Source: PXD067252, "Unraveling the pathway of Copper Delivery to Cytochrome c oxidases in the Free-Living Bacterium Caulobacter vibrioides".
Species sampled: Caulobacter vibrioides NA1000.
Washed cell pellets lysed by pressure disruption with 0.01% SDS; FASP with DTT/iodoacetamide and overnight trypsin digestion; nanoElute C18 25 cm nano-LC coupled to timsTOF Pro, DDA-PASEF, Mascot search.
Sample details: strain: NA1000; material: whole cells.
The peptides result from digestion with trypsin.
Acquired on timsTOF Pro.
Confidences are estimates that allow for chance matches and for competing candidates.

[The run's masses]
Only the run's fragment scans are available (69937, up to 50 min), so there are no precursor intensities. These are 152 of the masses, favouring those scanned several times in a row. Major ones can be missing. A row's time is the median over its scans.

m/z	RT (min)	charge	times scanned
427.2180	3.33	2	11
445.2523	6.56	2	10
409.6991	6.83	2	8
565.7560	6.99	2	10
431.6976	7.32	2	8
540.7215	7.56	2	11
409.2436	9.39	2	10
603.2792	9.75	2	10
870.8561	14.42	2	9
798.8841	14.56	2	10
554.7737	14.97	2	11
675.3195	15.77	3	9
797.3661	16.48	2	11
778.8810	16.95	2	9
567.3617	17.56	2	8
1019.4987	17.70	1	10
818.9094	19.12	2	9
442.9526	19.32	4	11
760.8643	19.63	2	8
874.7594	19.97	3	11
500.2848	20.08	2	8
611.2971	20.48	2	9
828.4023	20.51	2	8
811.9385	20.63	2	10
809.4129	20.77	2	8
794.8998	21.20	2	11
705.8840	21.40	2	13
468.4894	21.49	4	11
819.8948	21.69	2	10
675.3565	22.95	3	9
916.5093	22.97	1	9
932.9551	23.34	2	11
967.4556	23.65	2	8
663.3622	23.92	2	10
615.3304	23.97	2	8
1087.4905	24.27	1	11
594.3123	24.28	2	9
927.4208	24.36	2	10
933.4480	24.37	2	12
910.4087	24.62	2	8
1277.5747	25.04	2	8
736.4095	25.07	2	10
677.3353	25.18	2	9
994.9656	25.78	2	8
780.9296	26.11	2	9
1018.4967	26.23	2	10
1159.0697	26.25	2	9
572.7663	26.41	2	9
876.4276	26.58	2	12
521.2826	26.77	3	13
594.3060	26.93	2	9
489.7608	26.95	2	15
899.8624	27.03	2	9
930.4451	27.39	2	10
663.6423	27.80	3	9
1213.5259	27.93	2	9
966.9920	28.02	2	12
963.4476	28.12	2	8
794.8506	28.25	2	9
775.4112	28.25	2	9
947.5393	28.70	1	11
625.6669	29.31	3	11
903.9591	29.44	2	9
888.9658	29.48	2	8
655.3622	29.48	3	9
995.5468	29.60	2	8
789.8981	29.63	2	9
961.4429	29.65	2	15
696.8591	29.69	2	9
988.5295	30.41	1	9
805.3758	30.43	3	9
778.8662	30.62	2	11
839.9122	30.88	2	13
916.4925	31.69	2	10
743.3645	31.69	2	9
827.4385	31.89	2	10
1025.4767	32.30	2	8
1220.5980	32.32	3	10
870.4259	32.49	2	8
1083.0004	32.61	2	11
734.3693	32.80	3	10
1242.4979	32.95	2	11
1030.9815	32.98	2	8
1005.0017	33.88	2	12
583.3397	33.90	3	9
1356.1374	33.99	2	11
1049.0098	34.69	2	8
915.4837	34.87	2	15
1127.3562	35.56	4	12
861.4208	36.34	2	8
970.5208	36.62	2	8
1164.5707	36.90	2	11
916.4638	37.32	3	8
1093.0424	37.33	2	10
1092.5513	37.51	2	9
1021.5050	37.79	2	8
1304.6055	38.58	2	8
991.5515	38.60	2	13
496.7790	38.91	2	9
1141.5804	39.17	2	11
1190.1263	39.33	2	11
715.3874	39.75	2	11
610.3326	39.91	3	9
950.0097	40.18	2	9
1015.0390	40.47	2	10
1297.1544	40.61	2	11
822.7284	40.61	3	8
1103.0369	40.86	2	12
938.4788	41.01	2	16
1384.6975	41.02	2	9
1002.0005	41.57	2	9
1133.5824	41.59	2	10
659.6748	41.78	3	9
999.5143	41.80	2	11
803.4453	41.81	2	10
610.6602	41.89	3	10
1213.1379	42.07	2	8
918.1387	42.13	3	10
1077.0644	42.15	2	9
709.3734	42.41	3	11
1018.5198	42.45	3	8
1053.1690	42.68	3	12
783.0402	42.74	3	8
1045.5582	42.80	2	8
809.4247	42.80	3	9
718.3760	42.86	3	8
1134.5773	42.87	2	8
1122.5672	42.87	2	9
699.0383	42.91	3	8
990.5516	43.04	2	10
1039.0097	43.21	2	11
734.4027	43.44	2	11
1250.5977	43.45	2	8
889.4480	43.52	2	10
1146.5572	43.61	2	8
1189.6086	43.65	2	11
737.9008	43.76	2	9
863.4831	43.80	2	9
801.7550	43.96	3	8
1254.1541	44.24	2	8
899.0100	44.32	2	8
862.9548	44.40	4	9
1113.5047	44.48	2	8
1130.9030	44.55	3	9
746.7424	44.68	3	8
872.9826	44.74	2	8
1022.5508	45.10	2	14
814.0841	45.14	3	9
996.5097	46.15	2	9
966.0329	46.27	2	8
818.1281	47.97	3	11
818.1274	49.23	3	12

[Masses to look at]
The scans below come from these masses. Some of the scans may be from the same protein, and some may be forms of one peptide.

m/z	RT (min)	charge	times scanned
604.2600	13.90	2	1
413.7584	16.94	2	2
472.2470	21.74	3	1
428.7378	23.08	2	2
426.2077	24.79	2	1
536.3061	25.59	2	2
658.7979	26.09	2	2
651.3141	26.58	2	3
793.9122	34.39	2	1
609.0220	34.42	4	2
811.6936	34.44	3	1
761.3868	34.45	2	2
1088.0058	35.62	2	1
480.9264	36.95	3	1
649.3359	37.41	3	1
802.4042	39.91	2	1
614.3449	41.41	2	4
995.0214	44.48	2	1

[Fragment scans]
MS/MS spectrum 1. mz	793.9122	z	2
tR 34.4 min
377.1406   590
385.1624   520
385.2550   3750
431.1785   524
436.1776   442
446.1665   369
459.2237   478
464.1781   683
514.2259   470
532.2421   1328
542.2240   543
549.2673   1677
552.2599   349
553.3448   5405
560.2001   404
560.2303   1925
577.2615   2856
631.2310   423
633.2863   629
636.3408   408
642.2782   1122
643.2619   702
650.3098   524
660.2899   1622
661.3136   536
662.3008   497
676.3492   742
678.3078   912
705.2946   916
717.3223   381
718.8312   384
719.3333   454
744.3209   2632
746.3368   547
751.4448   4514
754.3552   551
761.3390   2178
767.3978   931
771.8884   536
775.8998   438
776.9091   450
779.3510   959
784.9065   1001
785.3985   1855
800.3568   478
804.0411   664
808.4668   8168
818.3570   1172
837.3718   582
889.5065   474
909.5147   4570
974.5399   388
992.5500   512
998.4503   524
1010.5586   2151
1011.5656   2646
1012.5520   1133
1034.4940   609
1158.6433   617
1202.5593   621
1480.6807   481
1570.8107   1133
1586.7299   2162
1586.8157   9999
What each peak is: y3 385.2550; y5 553.3448; y7 751.4448; y8 808.4668; y9 909.5147; y10 1010.5586; y12++ 636.3408; b5 577.2615; b6 678.3078; b7 779.3510; b12 1202.5593; y10-H2O 992.5500; b5-NH3 560.2303; b7-H2O 761.3390; a5 549.2673; a6 650.3098; parent-H2O++ 784.9065; parent-NH3++ 785.3985; parent 1586.8157; SDNF internal 464.1781; y10 isotope 1011.5656
Suggested sequence: LSDNFTTGPTPAPLR (99%)
Source protein: Apolipoprotein N-acyltransferase (lnt, Q9AC16)

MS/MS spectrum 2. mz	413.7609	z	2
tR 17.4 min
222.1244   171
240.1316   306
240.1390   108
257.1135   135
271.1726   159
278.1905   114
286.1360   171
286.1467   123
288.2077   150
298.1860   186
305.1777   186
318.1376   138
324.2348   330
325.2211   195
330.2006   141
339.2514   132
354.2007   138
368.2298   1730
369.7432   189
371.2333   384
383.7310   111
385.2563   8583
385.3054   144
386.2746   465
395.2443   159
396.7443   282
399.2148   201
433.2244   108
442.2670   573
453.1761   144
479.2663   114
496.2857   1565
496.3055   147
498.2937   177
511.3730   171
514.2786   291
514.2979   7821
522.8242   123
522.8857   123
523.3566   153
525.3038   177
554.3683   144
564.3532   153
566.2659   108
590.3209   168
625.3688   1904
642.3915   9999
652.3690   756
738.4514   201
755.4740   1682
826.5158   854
What each peak is: y2 288.2077; y3 385.2563; y4 514.2979; y5 642.3915; y6 755.4740; b4 442.2670; y2-NH3 271.1726; y3-NH3 368.2298; y4-H2O 496.2857; y5-NH3 625.3688; y6-NH3 738.4514; parent 826.5158
Suggested sequence: ALKEPLR (99%)
Source protein: TetR-family transcriptional regulator (CCNA_03296, A0A0H3CCR9)

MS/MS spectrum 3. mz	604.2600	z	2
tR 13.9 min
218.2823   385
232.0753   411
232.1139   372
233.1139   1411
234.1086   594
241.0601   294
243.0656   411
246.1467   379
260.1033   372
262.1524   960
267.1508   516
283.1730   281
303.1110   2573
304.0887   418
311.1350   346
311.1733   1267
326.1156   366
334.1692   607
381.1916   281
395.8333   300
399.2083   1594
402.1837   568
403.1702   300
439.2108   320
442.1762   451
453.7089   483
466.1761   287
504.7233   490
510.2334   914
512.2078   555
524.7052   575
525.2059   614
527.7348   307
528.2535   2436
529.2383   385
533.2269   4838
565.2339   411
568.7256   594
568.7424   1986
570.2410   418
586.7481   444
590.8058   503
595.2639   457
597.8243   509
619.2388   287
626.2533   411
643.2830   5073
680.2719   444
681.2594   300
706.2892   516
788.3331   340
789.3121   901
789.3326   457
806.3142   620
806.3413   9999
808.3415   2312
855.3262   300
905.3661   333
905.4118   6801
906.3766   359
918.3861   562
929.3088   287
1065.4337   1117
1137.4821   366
What each peak is: y2 262.1524; y3 399.2083; y4 528.2535; y5 643.2830; y6 806.3413; y7 905.4118; y8 1065.4337; y8++ 533.2269; y9++ 568.7424; b3 303.1110; b4 402.1837; b5 565.2339; b6 680.2719; y4-H2O 510.2334; y5-NH3 626.2533; y6-H2O 788.3331; y6-NH3 789.3121; y8-NH3++ 524.7052; parent-H2O++ 595.2639; AC[+57.0215] internal 232.0753; y8-NH3++ isotope 525.2059
Suggested sequence: AAC[+57.0215]VYDEHSR (99%)
Source protein: Amidophosphoribosyltransferase family protein (CCNA_00873, A0A0H3C5S9)

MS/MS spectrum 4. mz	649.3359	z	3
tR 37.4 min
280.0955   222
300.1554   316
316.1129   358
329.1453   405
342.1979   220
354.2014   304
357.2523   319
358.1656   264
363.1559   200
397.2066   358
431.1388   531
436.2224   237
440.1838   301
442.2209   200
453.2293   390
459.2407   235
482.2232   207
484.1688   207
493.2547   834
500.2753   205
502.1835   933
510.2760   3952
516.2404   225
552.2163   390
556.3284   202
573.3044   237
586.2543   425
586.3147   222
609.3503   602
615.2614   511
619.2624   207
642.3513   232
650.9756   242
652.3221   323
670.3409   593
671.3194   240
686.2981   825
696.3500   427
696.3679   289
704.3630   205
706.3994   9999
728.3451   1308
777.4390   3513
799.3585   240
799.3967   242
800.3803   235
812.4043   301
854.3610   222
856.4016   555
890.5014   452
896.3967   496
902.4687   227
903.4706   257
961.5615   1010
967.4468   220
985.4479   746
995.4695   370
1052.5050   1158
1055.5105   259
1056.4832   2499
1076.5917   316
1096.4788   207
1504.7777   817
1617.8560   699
What each peak is: y4 510.2760; y5 609.3503; y6 706.3994; y7 777.4390; y9 961.5615; y10 1076.5917; y13++ 696.3500; y14 1504.7777; y15 1617.8560; y17++ 902.4687; b4 329.1453; b7 670.3409; b8 799.3967; b10 985.4479; b11 1056.4832; y4-NH3 493.2547; b7-H2O 652.3221; b10-H2O 967.4468; GEL internal 300.1554; DEA internal 316.1129; DEAD internal 431.1388
Suggested sequence: AAGELLDEADAIAPVPTHR (99%)
Source protein: Amidophosphoribosyltransferase family protein (CCNA_00873, A0A0H3C5S9)

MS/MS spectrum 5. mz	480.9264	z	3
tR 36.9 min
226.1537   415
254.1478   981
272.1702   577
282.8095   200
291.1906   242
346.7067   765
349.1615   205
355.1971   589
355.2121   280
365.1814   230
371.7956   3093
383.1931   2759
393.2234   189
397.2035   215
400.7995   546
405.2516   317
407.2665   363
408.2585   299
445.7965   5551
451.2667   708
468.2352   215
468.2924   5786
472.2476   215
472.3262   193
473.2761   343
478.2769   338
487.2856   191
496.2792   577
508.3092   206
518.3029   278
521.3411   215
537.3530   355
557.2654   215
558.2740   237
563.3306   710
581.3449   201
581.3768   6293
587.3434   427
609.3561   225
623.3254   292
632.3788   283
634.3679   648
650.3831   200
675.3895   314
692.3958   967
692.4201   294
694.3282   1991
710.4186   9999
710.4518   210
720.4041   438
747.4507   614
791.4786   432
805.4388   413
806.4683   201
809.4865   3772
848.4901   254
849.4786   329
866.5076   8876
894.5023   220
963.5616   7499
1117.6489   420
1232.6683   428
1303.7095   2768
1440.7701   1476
What each peak is: y3 393.2234; y5 563.3306; y6 634.3679; y7 747.4507; y10 1117.6489; y11 1232.6683; y12 1303.7095; b6 694.3282; b9++ 468.2352; parent 1440.7701
Suggested sequence: HADRVDLAGLFAR (90%)
Source protein: Amidophosphoribosyltransferase family protein (CCNA_00873, A0A0H3C5S9)

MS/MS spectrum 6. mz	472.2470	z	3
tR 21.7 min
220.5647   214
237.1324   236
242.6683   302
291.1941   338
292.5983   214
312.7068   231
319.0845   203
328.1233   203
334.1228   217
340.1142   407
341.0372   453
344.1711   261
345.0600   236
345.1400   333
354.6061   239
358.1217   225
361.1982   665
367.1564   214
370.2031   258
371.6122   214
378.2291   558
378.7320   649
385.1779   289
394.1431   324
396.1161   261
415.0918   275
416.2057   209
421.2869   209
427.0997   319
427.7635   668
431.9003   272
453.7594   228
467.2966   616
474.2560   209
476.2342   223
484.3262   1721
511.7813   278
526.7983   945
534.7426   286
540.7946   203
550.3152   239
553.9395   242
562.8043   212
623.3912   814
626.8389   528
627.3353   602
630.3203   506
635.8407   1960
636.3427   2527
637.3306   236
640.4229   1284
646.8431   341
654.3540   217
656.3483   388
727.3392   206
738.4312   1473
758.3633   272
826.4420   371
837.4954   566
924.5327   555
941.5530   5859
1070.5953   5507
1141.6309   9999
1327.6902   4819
What each peak is: y4 484.3262; y4++ 242.6683; y5 640.4229; y6++ 378.2291; y7++ 427.7635; y8 941.5530; y9 1070.5953; y10 1141.6309; y11++ 635.8407; y12 1327.6902; b4 345.1400; y4-NH3 467.2966; y6-NH3 738.4312; y7-NH3 837.4954; y8-NH3 924.5327; y9-H2O++ 526.7983; y10-NH3++ 562.8043; y11-H2O++ 626.8389; y11-H2O++ isotope 627.3353; y11++ isotope 636.3427
Suggested sequence: SGEAESVDRPVLR (99%)
Source protein: Lipoprotein (CCNA_01657, A0A0H3C8L9)

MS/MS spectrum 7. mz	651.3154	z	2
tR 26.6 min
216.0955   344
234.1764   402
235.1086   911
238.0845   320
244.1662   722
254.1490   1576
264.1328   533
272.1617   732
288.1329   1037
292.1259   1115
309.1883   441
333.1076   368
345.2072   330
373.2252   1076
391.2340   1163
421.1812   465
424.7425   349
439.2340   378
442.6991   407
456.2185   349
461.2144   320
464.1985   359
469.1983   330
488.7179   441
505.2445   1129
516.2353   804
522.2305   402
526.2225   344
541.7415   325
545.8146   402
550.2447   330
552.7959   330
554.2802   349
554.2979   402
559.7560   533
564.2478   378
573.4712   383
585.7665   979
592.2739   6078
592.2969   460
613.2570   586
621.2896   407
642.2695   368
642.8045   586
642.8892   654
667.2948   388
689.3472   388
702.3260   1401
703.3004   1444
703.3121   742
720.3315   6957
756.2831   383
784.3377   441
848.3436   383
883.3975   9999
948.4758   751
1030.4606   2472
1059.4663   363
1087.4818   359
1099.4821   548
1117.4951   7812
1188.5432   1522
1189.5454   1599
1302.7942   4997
What each peak is: y2 244.1662; y3 345.2072; y4 505.2445; y5 592.2739; y6 720.3315; y7 883.3975; y8 1030.4606; y9 1117.4951; y10 1188.5432; b3 272.1617; y5-NH3++ 288.1329; y6-H2O 702.3260; y6-NH3 703.3121; y9-H2O 1099.4821; y9-H2O++ 550.2447; y10-H2O++ 585.7665; b3-H2O 254.1490; parent-NH3++ 642.8045; QS internal 216.0955; SF internal 235.1086; y10 isotope 1189.5454
Suggested sequence: IASFYQSC[+57.0215]TPK (99%)
Source protein: 1-acyl-sn-glycerol-3-phosphate acyltransferase (CCNA_01977, A0A0H3C8N9)

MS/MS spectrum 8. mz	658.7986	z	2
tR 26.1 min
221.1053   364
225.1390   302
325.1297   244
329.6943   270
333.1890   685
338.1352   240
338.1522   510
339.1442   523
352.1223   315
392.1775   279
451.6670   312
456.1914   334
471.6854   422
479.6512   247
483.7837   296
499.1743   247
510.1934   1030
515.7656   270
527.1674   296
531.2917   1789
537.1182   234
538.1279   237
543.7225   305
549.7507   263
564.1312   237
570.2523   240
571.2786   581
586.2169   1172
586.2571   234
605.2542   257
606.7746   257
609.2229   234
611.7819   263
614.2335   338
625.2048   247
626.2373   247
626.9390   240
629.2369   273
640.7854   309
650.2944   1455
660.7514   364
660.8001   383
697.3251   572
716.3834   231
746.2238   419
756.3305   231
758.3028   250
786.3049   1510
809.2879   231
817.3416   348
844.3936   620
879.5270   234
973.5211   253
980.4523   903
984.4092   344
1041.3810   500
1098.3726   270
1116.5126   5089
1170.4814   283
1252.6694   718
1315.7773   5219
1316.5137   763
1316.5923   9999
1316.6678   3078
What each peak is: y2 333.1890; y4 531.2917; y9 1116.5126; b5 510.1934; b7 786.3049; b9 984.4092; b10 1170.4814; y9-H2O++ 549.7507; parent-NH3++ 650.2944; parent 1316.5923
Suggested sequence: AEHGDFEPTWK (99%)
Source protein: Amidophosphoribosyltransferase family protein (CCNA_00873, A0A0H3C5S9)

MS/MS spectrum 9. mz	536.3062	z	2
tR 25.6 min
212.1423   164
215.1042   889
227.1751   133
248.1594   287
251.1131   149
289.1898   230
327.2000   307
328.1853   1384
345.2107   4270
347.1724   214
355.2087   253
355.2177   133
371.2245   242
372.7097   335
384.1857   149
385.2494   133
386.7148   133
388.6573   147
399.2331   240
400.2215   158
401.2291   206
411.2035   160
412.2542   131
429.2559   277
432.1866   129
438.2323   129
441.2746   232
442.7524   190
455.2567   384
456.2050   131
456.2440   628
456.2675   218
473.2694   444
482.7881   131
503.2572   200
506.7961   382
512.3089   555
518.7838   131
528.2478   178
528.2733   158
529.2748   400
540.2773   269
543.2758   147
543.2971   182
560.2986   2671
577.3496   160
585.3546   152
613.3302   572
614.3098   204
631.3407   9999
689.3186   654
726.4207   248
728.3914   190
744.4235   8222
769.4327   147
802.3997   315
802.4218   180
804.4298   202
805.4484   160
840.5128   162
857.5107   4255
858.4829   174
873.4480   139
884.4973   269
What each peak is: y2 248.1594; y3 345.2107; y4 473.2694; y5 560.2986; y6 631.3407; y7 744.4235; y7++ 372.7097; y8 857.5107; y8++ 429.2559; b2 215.1042; b3 328.1853; b4 441.2746; b5 512.3089; y3-H2O 327.2000; y4-H2O 455.2567; y4-NH3 456.2440; y5-NH3 543.2758; y6-H2O 613.3302; y6-NH3 614.3098; y7-H2O 726.4207; IL internal 227.1751; ASQP internal 384.1857
Suggested sequence: DVILASQPTK (99%)
Source protein: D-xylose 1-dehydrogenase (CCNA_03495, A0A0H3CDF4)

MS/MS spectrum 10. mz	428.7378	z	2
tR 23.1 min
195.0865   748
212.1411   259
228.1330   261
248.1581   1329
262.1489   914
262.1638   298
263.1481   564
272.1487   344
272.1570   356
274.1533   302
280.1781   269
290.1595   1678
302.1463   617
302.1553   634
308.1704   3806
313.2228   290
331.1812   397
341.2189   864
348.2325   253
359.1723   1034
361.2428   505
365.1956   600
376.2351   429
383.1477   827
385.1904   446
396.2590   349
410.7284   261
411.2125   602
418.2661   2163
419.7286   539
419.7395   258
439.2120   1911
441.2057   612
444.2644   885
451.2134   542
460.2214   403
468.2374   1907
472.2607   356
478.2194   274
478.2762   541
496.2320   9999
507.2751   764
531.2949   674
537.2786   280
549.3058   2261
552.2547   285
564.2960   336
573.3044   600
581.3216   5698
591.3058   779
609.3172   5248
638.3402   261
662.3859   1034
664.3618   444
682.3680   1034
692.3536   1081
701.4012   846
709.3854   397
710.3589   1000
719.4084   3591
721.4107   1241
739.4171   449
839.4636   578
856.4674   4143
What each peak is: y2 248.1581; y3 361.2428; y4 418.2661; y5 549.3058; y6 662.3859; y7 719.4084; b2 195.0865; b3 308.1704; b4 439.2120; b5 496.2320; b6 609.3172; b7 710.3589; y5-H2O 531.2949; y7-H2O 701.4012; b3-H2O 290.1595; b5-H2O 478.2194; b6-H2O 591.3058; b7-H2O 692.3536; a3 280.1781; a4 411.2125; a5 468.2374; a6 581.3216; a7 682.3680; parent-H2O++ 419.7286; parent 856.4674; GLT internal 272.1570; GIMG internal 359.1723
Suggested sequence: HGIMGLTK (99%)
Source protein: D-xylose 1-dehydrogenase (CCNA_03495, A0A0H3CDF4)

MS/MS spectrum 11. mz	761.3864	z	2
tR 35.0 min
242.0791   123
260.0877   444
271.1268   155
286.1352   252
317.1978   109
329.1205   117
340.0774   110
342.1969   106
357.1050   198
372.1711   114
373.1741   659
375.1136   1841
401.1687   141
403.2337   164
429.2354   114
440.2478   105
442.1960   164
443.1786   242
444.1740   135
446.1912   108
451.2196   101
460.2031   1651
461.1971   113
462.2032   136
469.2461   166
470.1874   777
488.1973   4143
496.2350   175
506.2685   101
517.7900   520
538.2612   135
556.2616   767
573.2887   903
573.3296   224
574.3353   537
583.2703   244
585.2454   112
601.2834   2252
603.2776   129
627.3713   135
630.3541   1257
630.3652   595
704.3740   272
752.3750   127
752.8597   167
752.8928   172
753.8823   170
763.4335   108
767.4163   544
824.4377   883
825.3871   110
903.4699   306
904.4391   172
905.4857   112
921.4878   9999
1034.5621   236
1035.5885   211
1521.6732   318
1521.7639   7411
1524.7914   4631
What each peak is: y3 403.2337; y5 573.3296; y6 630.3541; y7 767.4163; y8 824.4377; y9 921.4878; y10 1034.5621; y10++ 517.7900; y11++ 574.3353; b3 260.0877; b4 375.1136; b5 488.1973; b6 601.2834; y9-H2O 903.4699; b3-H2O 242.0791; b4-H2O 357.1050; b5-H2O 470.1874; b6-H2O 583.2703; a5 460.2031; a6 573.2887; parent-H2O++ 752.3750; parent 1521.7639; SGDL internal 373.1741
Suggested sequence: DSGDLIPGHGGLLDR (99%)
Source protein: Phosphatidate cytidylyltransferase (CCNA_01995, A0A0H3C7X9)

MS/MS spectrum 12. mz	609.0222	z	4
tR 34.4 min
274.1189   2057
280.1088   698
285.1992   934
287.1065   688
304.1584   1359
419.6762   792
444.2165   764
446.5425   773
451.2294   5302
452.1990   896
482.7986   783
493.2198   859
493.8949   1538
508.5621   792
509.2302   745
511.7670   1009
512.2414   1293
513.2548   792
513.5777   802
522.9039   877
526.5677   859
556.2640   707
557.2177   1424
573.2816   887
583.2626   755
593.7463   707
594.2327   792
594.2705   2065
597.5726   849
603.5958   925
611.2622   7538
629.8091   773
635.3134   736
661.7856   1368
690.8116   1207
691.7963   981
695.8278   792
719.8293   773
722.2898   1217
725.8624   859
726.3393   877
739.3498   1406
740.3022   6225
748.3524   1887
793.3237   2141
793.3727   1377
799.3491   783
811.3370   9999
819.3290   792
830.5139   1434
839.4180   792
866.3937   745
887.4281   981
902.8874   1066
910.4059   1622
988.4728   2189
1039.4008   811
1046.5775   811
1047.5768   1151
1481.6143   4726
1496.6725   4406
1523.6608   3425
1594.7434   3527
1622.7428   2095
What each peak is: y2 304.1584; y3 451.2294; y4 611.2622; y5 740.3022; y6 811.3370; y7 910.4059; y8++ 512.2414; b13 1523.6608; b13+++ 508.5621; b14 1622.7428; y4-NH3 594.2327; y5-H2O 722.2898; y6-H2O 793.3237; b3-H2O 274.1189; a14 1594.7434
Suggested sequence: GSFYHHHDDKDALVAEC[+57.0215]FER (90%)
Source protein: TetR-family transcriptional regulator (CCNA_03296, A0A0H3CCR9)

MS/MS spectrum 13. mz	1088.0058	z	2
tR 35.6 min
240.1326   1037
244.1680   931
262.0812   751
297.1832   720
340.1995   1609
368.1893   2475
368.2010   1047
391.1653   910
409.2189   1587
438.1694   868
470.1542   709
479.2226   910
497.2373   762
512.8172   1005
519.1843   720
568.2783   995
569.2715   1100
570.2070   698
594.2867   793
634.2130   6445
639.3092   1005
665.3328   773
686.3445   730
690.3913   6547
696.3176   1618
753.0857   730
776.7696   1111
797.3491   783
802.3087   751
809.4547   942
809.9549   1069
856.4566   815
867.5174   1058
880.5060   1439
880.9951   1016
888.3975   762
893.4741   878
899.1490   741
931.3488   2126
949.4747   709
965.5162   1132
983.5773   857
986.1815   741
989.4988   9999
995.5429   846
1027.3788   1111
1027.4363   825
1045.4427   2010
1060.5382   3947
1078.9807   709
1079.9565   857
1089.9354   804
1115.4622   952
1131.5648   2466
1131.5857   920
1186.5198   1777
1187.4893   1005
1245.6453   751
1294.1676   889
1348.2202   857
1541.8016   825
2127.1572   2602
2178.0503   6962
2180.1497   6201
What each peak is: y3 409.2189; y6 690.3913; y9 989.4988; y10 1060.5382; y11 1131.5857; y15 1541.8016; b2 262.0812; b5 519.1843; b6 634.2130; b8 802.3087; b9 931.3488; b11 1115.4622; b12 1186.5198; parent-H2O++ 1078.9807; AAP internal 240.1326
Suggested sequence: M[+15.9949]NADADPAEIAAPSDPALYAR (99%)
Source protein: Inner membrane protein (CCNA_00072, A0A0H3C2N3)

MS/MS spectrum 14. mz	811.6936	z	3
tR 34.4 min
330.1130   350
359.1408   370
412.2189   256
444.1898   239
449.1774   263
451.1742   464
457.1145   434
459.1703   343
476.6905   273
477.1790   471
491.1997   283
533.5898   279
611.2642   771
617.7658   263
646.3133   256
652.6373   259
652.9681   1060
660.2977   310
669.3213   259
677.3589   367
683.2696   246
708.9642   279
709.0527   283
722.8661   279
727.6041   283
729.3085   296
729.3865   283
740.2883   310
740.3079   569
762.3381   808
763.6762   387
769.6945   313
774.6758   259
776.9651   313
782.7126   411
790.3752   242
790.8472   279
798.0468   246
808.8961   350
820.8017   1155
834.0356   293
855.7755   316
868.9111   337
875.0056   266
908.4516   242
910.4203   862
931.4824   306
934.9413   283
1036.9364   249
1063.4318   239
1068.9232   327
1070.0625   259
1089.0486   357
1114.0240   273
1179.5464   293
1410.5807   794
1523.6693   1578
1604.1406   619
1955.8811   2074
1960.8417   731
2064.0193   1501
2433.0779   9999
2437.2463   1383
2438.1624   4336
The same neutral mass as scan 12, in a different charge state and at about the same time. Recurring here: scan 12's b13, y4, y5 and y7.
What each peak is: y4 611.2642; y5 740.3079; y7 910.4203; y11++ 669.3213; y18+++ 763.6762; b6 729.3085; b8++ 491.1997; b12 1410.5807; b13 1523.6693; b13++ 762.3381; y16-H2O 1960.8417; parent 2433.0779
Suggested sequence: GSFYHHHDDKDALVAEC[+57.0215]FER (90%)
Source protein: TetR-family transcriptional regulator (CCNA_03296, A0A0H3CCR9)

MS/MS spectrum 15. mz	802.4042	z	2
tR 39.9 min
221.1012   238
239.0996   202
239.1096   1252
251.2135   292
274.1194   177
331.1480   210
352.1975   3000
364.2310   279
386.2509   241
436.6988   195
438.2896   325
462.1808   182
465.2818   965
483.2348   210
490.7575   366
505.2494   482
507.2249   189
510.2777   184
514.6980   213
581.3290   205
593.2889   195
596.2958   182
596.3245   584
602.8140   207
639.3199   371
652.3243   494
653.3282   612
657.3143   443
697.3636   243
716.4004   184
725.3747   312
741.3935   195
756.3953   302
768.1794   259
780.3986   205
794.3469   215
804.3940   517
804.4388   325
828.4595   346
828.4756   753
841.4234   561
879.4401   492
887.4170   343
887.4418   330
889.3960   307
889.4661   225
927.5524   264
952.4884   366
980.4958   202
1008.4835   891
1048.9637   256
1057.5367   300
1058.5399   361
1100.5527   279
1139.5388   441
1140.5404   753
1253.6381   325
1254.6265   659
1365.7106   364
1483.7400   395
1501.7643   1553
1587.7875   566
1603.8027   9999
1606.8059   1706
What each peak is: y4 505.2494; y5 652.3243; y7 879.4401; y8 1008.4835; y9 1139.5388; y11 1365.7106; b2 239.1096; b3 352.1975; b4 465.2818; b5 596.3245; b6 725.3747; b8 952.4884; b2-H2O 221.1012; parent 1603.8027; HLL internal 364.2310
Suggested sequence: THLLMEQVFWSGR (99%)
Source protein: TetR-family transcriptional regulator (CCNA_03296, A0A0H3CCR9)

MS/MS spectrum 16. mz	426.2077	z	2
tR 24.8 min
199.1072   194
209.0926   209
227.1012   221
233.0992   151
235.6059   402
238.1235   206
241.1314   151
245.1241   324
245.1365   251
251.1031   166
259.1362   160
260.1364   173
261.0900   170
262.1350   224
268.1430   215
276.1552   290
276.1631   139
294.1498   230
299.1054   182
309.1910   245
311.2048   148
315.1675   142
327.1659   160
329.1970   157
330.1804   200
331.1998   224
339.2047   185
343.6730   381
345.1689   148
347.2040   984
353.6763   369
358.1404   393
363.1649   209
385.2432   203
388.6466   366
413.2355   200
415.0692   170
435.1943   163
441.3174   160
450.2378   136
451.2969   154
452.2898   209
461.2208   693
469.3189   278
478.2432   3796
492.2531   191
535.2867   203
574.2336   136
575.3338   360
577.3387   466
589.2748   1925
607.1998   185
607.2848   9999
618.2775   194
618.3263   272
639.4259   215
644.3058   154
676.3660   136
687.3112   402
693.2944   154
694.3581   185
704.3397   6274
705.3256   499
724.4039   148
What each peak is: y2 276.1631; y3 347.2040; y4 478.2432; y5 607.2848; y6 704.3397; b2 245.1241; y2-NH3 259.1362; y3-H2O 329.1970; y3-NH3 330.1804; y4-NH3 461.2208; y5-H2O 589.2748; y6-NH3 687.3112; y6-H2O++ 343.6730; PE-CO internal 199.1072; PE-H2O internal 209.0926; PE internal 227.1012; EM internal 261.0900; PEM internal 358.1404
Suggested sequence: FPEMATR (99%)
Source protein: 1-acyl-sn-glycerol-3-phosphate acyltransferase (CCNA_01977, A0A0H3C8N9)

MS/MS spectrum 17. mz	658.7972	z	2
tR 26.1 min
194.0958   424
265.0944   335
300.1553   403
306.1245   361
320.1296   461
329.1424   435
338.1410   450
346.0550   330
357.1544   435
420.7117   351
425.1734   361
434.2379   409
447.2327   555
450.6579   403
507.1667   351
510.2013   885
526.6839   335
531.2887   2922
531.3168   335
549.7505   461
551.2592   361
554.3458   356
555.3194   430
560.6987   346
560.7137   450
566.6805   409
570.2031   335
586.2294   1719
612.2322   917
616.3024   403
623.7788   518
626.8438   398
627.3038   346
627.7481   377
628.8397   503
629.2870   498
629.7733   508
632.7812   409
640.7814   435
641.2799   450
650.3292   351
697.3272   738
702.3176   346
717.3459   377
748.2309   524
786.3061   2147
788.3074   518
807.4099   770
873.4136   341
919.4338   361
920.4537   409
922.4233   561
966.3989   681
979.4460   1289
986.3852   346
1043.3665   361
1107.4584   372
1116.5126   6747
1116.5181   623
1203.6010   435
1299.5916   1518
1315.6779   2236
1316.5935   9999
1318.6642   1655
Same precursor as scan 8 and at about the same time. The peaks in common include that scan's b5, b7, y4 and y9.
What each peak is: y3 434.2379; y4 531.2887; y6 807.4099; y7 922.4233; y8 979.4460; y9 1116.5126; b3 338.1410; b5 510.2013; b7 786.3061; y9-H2O++ 549.7505; b3-H2O 320.1296; b9-H2O 966.3989; parent 1316.5935
Suggested sequence: AEHGDFEPTWK (99%)
Source protein: Amidophosphoribosyltransferase family protein (CCNA_00873, A0A0H3C5S9)

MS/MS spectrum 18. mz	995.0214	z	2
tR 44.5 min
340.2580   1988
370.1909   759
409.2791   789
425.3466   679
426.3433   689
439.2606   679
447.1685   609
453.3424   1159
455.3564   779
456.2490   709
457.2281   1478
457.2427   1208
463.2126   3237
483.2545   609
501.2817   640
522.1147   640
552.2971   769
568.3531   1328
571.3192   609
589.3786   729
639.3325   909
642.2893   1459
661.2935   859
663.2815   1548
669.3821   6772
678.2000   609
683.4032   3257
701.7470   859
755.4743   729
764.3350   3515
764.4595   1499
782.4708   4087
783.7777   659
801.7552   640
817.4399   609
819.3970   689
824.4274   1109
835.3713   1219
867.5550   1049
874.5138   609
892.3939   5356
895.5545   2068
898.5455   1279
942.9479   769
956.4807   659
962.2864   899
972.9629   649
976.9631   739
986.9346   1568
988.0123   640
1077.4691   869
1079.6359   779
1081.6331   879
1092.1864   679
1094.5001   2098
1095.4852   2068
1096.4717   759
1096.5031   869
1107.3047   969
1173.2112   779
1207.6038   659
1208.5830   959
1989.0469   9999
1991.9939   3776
What each peak is: y4 463.2126; y6 663.2815; y7 764.3350; y8 835.3713; y9 892.3939; y11 1094.5001; b3 340.2580; b4 453.3424; b6 683.4032; b7 782.4708; b8 895.5545; y11-NH3 1077.4691; b7-H2O 764.4595; b10-H2O 1079.6359; a4 425.3466; a8 867.5550; LIDD internal 457.2281
Suggested sequence: ILLIDDVLTTGATAEGC[+57.0215]AR (99%)
Source protein: Amidophosphoribosyltransferase family protein (CCNA_00873, A0A0H3C5S9)

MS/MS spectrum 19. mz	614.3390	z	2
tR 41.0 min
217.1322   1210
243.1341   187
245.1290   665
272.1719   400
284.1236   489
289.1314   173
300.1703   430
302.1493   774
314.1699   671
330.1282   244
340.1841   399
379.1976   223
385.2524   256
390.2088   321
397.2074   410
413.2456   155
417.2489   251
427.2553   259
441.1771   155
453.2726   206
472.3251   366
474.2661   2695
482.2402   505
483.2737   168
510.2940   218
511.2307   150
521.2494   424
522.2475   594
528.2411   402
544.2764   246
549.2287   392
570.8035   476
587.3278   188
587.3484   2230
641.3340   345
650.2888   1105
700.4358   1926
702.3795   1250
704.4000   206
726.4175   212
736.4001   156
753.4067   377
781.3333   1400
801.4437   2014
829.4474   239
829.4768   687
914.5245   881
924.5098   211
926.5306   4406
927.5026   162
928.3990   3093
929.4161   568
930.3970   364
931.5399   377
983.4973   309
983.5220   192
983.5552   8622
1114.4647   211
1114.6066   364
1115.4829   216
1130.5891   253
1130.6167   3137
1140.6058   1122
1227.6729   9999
What each peak is: y3 417.2489; y4 474.2661; y5 587.3484; y6 700.4358; y7 829.4768; y8 926.5306; y9 983.5552; y10 1130.6167; b2 245.1290; b3 302.1493; b5 528.2411; b6 641.3340; b9 924.5098; y9-H2O++ 483.2737; b7-H2O 736.4001; a2 217.1322; parent 1227.6729; EL internal 243.1341; GPE internal 284.1236; PEL internal 340.1841; GPEL internal 397.2074; PELL internal 453.2726; PELLG internal 510.2940
Suggested sequence: PFGPELLGLER (99%)
Source protein: Inner membrane protein (CCNA_00072, A0A0H3C2N3)

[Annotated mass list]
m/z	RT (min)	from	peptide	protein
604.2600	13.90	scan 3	AAC[+57.0215]VYDEHSR	Amidophosphoribosyltransferase family protein (A0A0H3C5S9)
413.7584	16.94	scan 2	ALKEPLR	TetR-family transcriptional regulator (A0A0H3CCR9)
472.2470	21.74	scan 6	SGEAESVDRPVLR	Lipoprotein (A0A0H3C8L9)
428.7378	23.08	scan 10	HGIMGLTK	D-xylose 1-dehydrogenase (A0A0H3CDF4)
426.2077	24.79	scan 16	FPEMATR	1-acyl-sn-glycerol-3-phosphate acyltransferase (A0A0H3C8N9)
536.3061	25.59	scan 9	DVILASQPTK	D-xylose 1-dehydrogenase (A0A0H3CDF4)
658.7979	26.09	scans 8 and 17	AEHGDFEPTWK	Amidophosphoribosyltransferase family protein (A0A0H3C5S9)
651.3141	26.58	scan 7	IASFYQSC[+57.0215]TPK	1-acyl-sn-glycerol-3-phosphate acyltransferase (A0A0H3C8N9)
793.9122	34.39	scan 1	LSDNFTTGPTPAPLR	lnt
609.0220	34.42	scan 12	GSFYHHHDDKDALVAEC[+57.0215]FER	TetR-family transcriptional regulator (A0A0H3CCR9)
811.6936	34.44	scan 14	GSFYHHHDDKDALVAEC[+57.0215]FER	TetR-family transcriptional regulator (A0A0H3CCR9)
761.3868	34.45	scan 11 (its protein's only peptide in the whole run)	DSGDLIPGHGGLLDR	Phosphatidate cytidylyltransferase (A0A0H3C7X9) (rests on one peptide)
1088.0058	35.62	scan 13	M[+15.9949]NADADPAEIAAPSDPALYAR	Inner membrane protein (A0A0H3C2N3)
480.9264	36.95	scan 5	HADRVDLAGLFAR	Amidophosphoribosyltransferase family protein (A0A0H3C5S9)
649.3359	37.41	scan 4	AAGELLDEADAIAPVPTHR	Amidophosphoribosyltransferase family protein (A0A0H3C5S9)
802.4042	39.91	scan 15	THLLMEQVFWSGR	TetR-family transcriptional regulator (A0A0H3CCR9)
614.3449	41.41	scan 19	PFGPELLGLER	Inner membrane protein (A0A0H3C2N3)
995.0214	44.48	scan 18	ILLIDDVLTTGATAEGC[+57.0215]AR	Amidophosphoribosyltransferase family protein (A0A0H3C5S9)

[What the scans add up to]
- Scans 2, 12, 14 and 15: 3 peptides of TetR-family transcriptional regulator (CCNA_03296, A0A0H3CCR9). These scans cover residues 125-131, 166-178 and 262-281 of its 411 residues.
- Scans 3, 4, 5, 8, 17 and 18: 5 peptides of Amidophosphoribosyltransferase family protein (CCNA_00873, A0A0H3C5S9). These scans cover residues 3-13, 98-107, 115-127, 132-150 and 221-239 of its 265 residues.
- Scans 7 and 16: 2 peptides of 1-acyl-sn-glycerol-3-phosphate acyltransferase (CCNA_01977, A0A0H3C8N9). These scans cover residues 169-186 of its 196 residues.
- Scans 9 and 10: 2 peptides of D-xylose 1-dehydrogenase (CCNA_03495, A0A0H3CDF4). These scans cover residues 165-172 and 219-228 of its 265 residues.
- Scans 13 and 19: 2 peptides of Inner membrane protein (CCNA_00072, A0A0H3C2N3). These scans cover residues 1-21 and 140-150 of its 298 residues.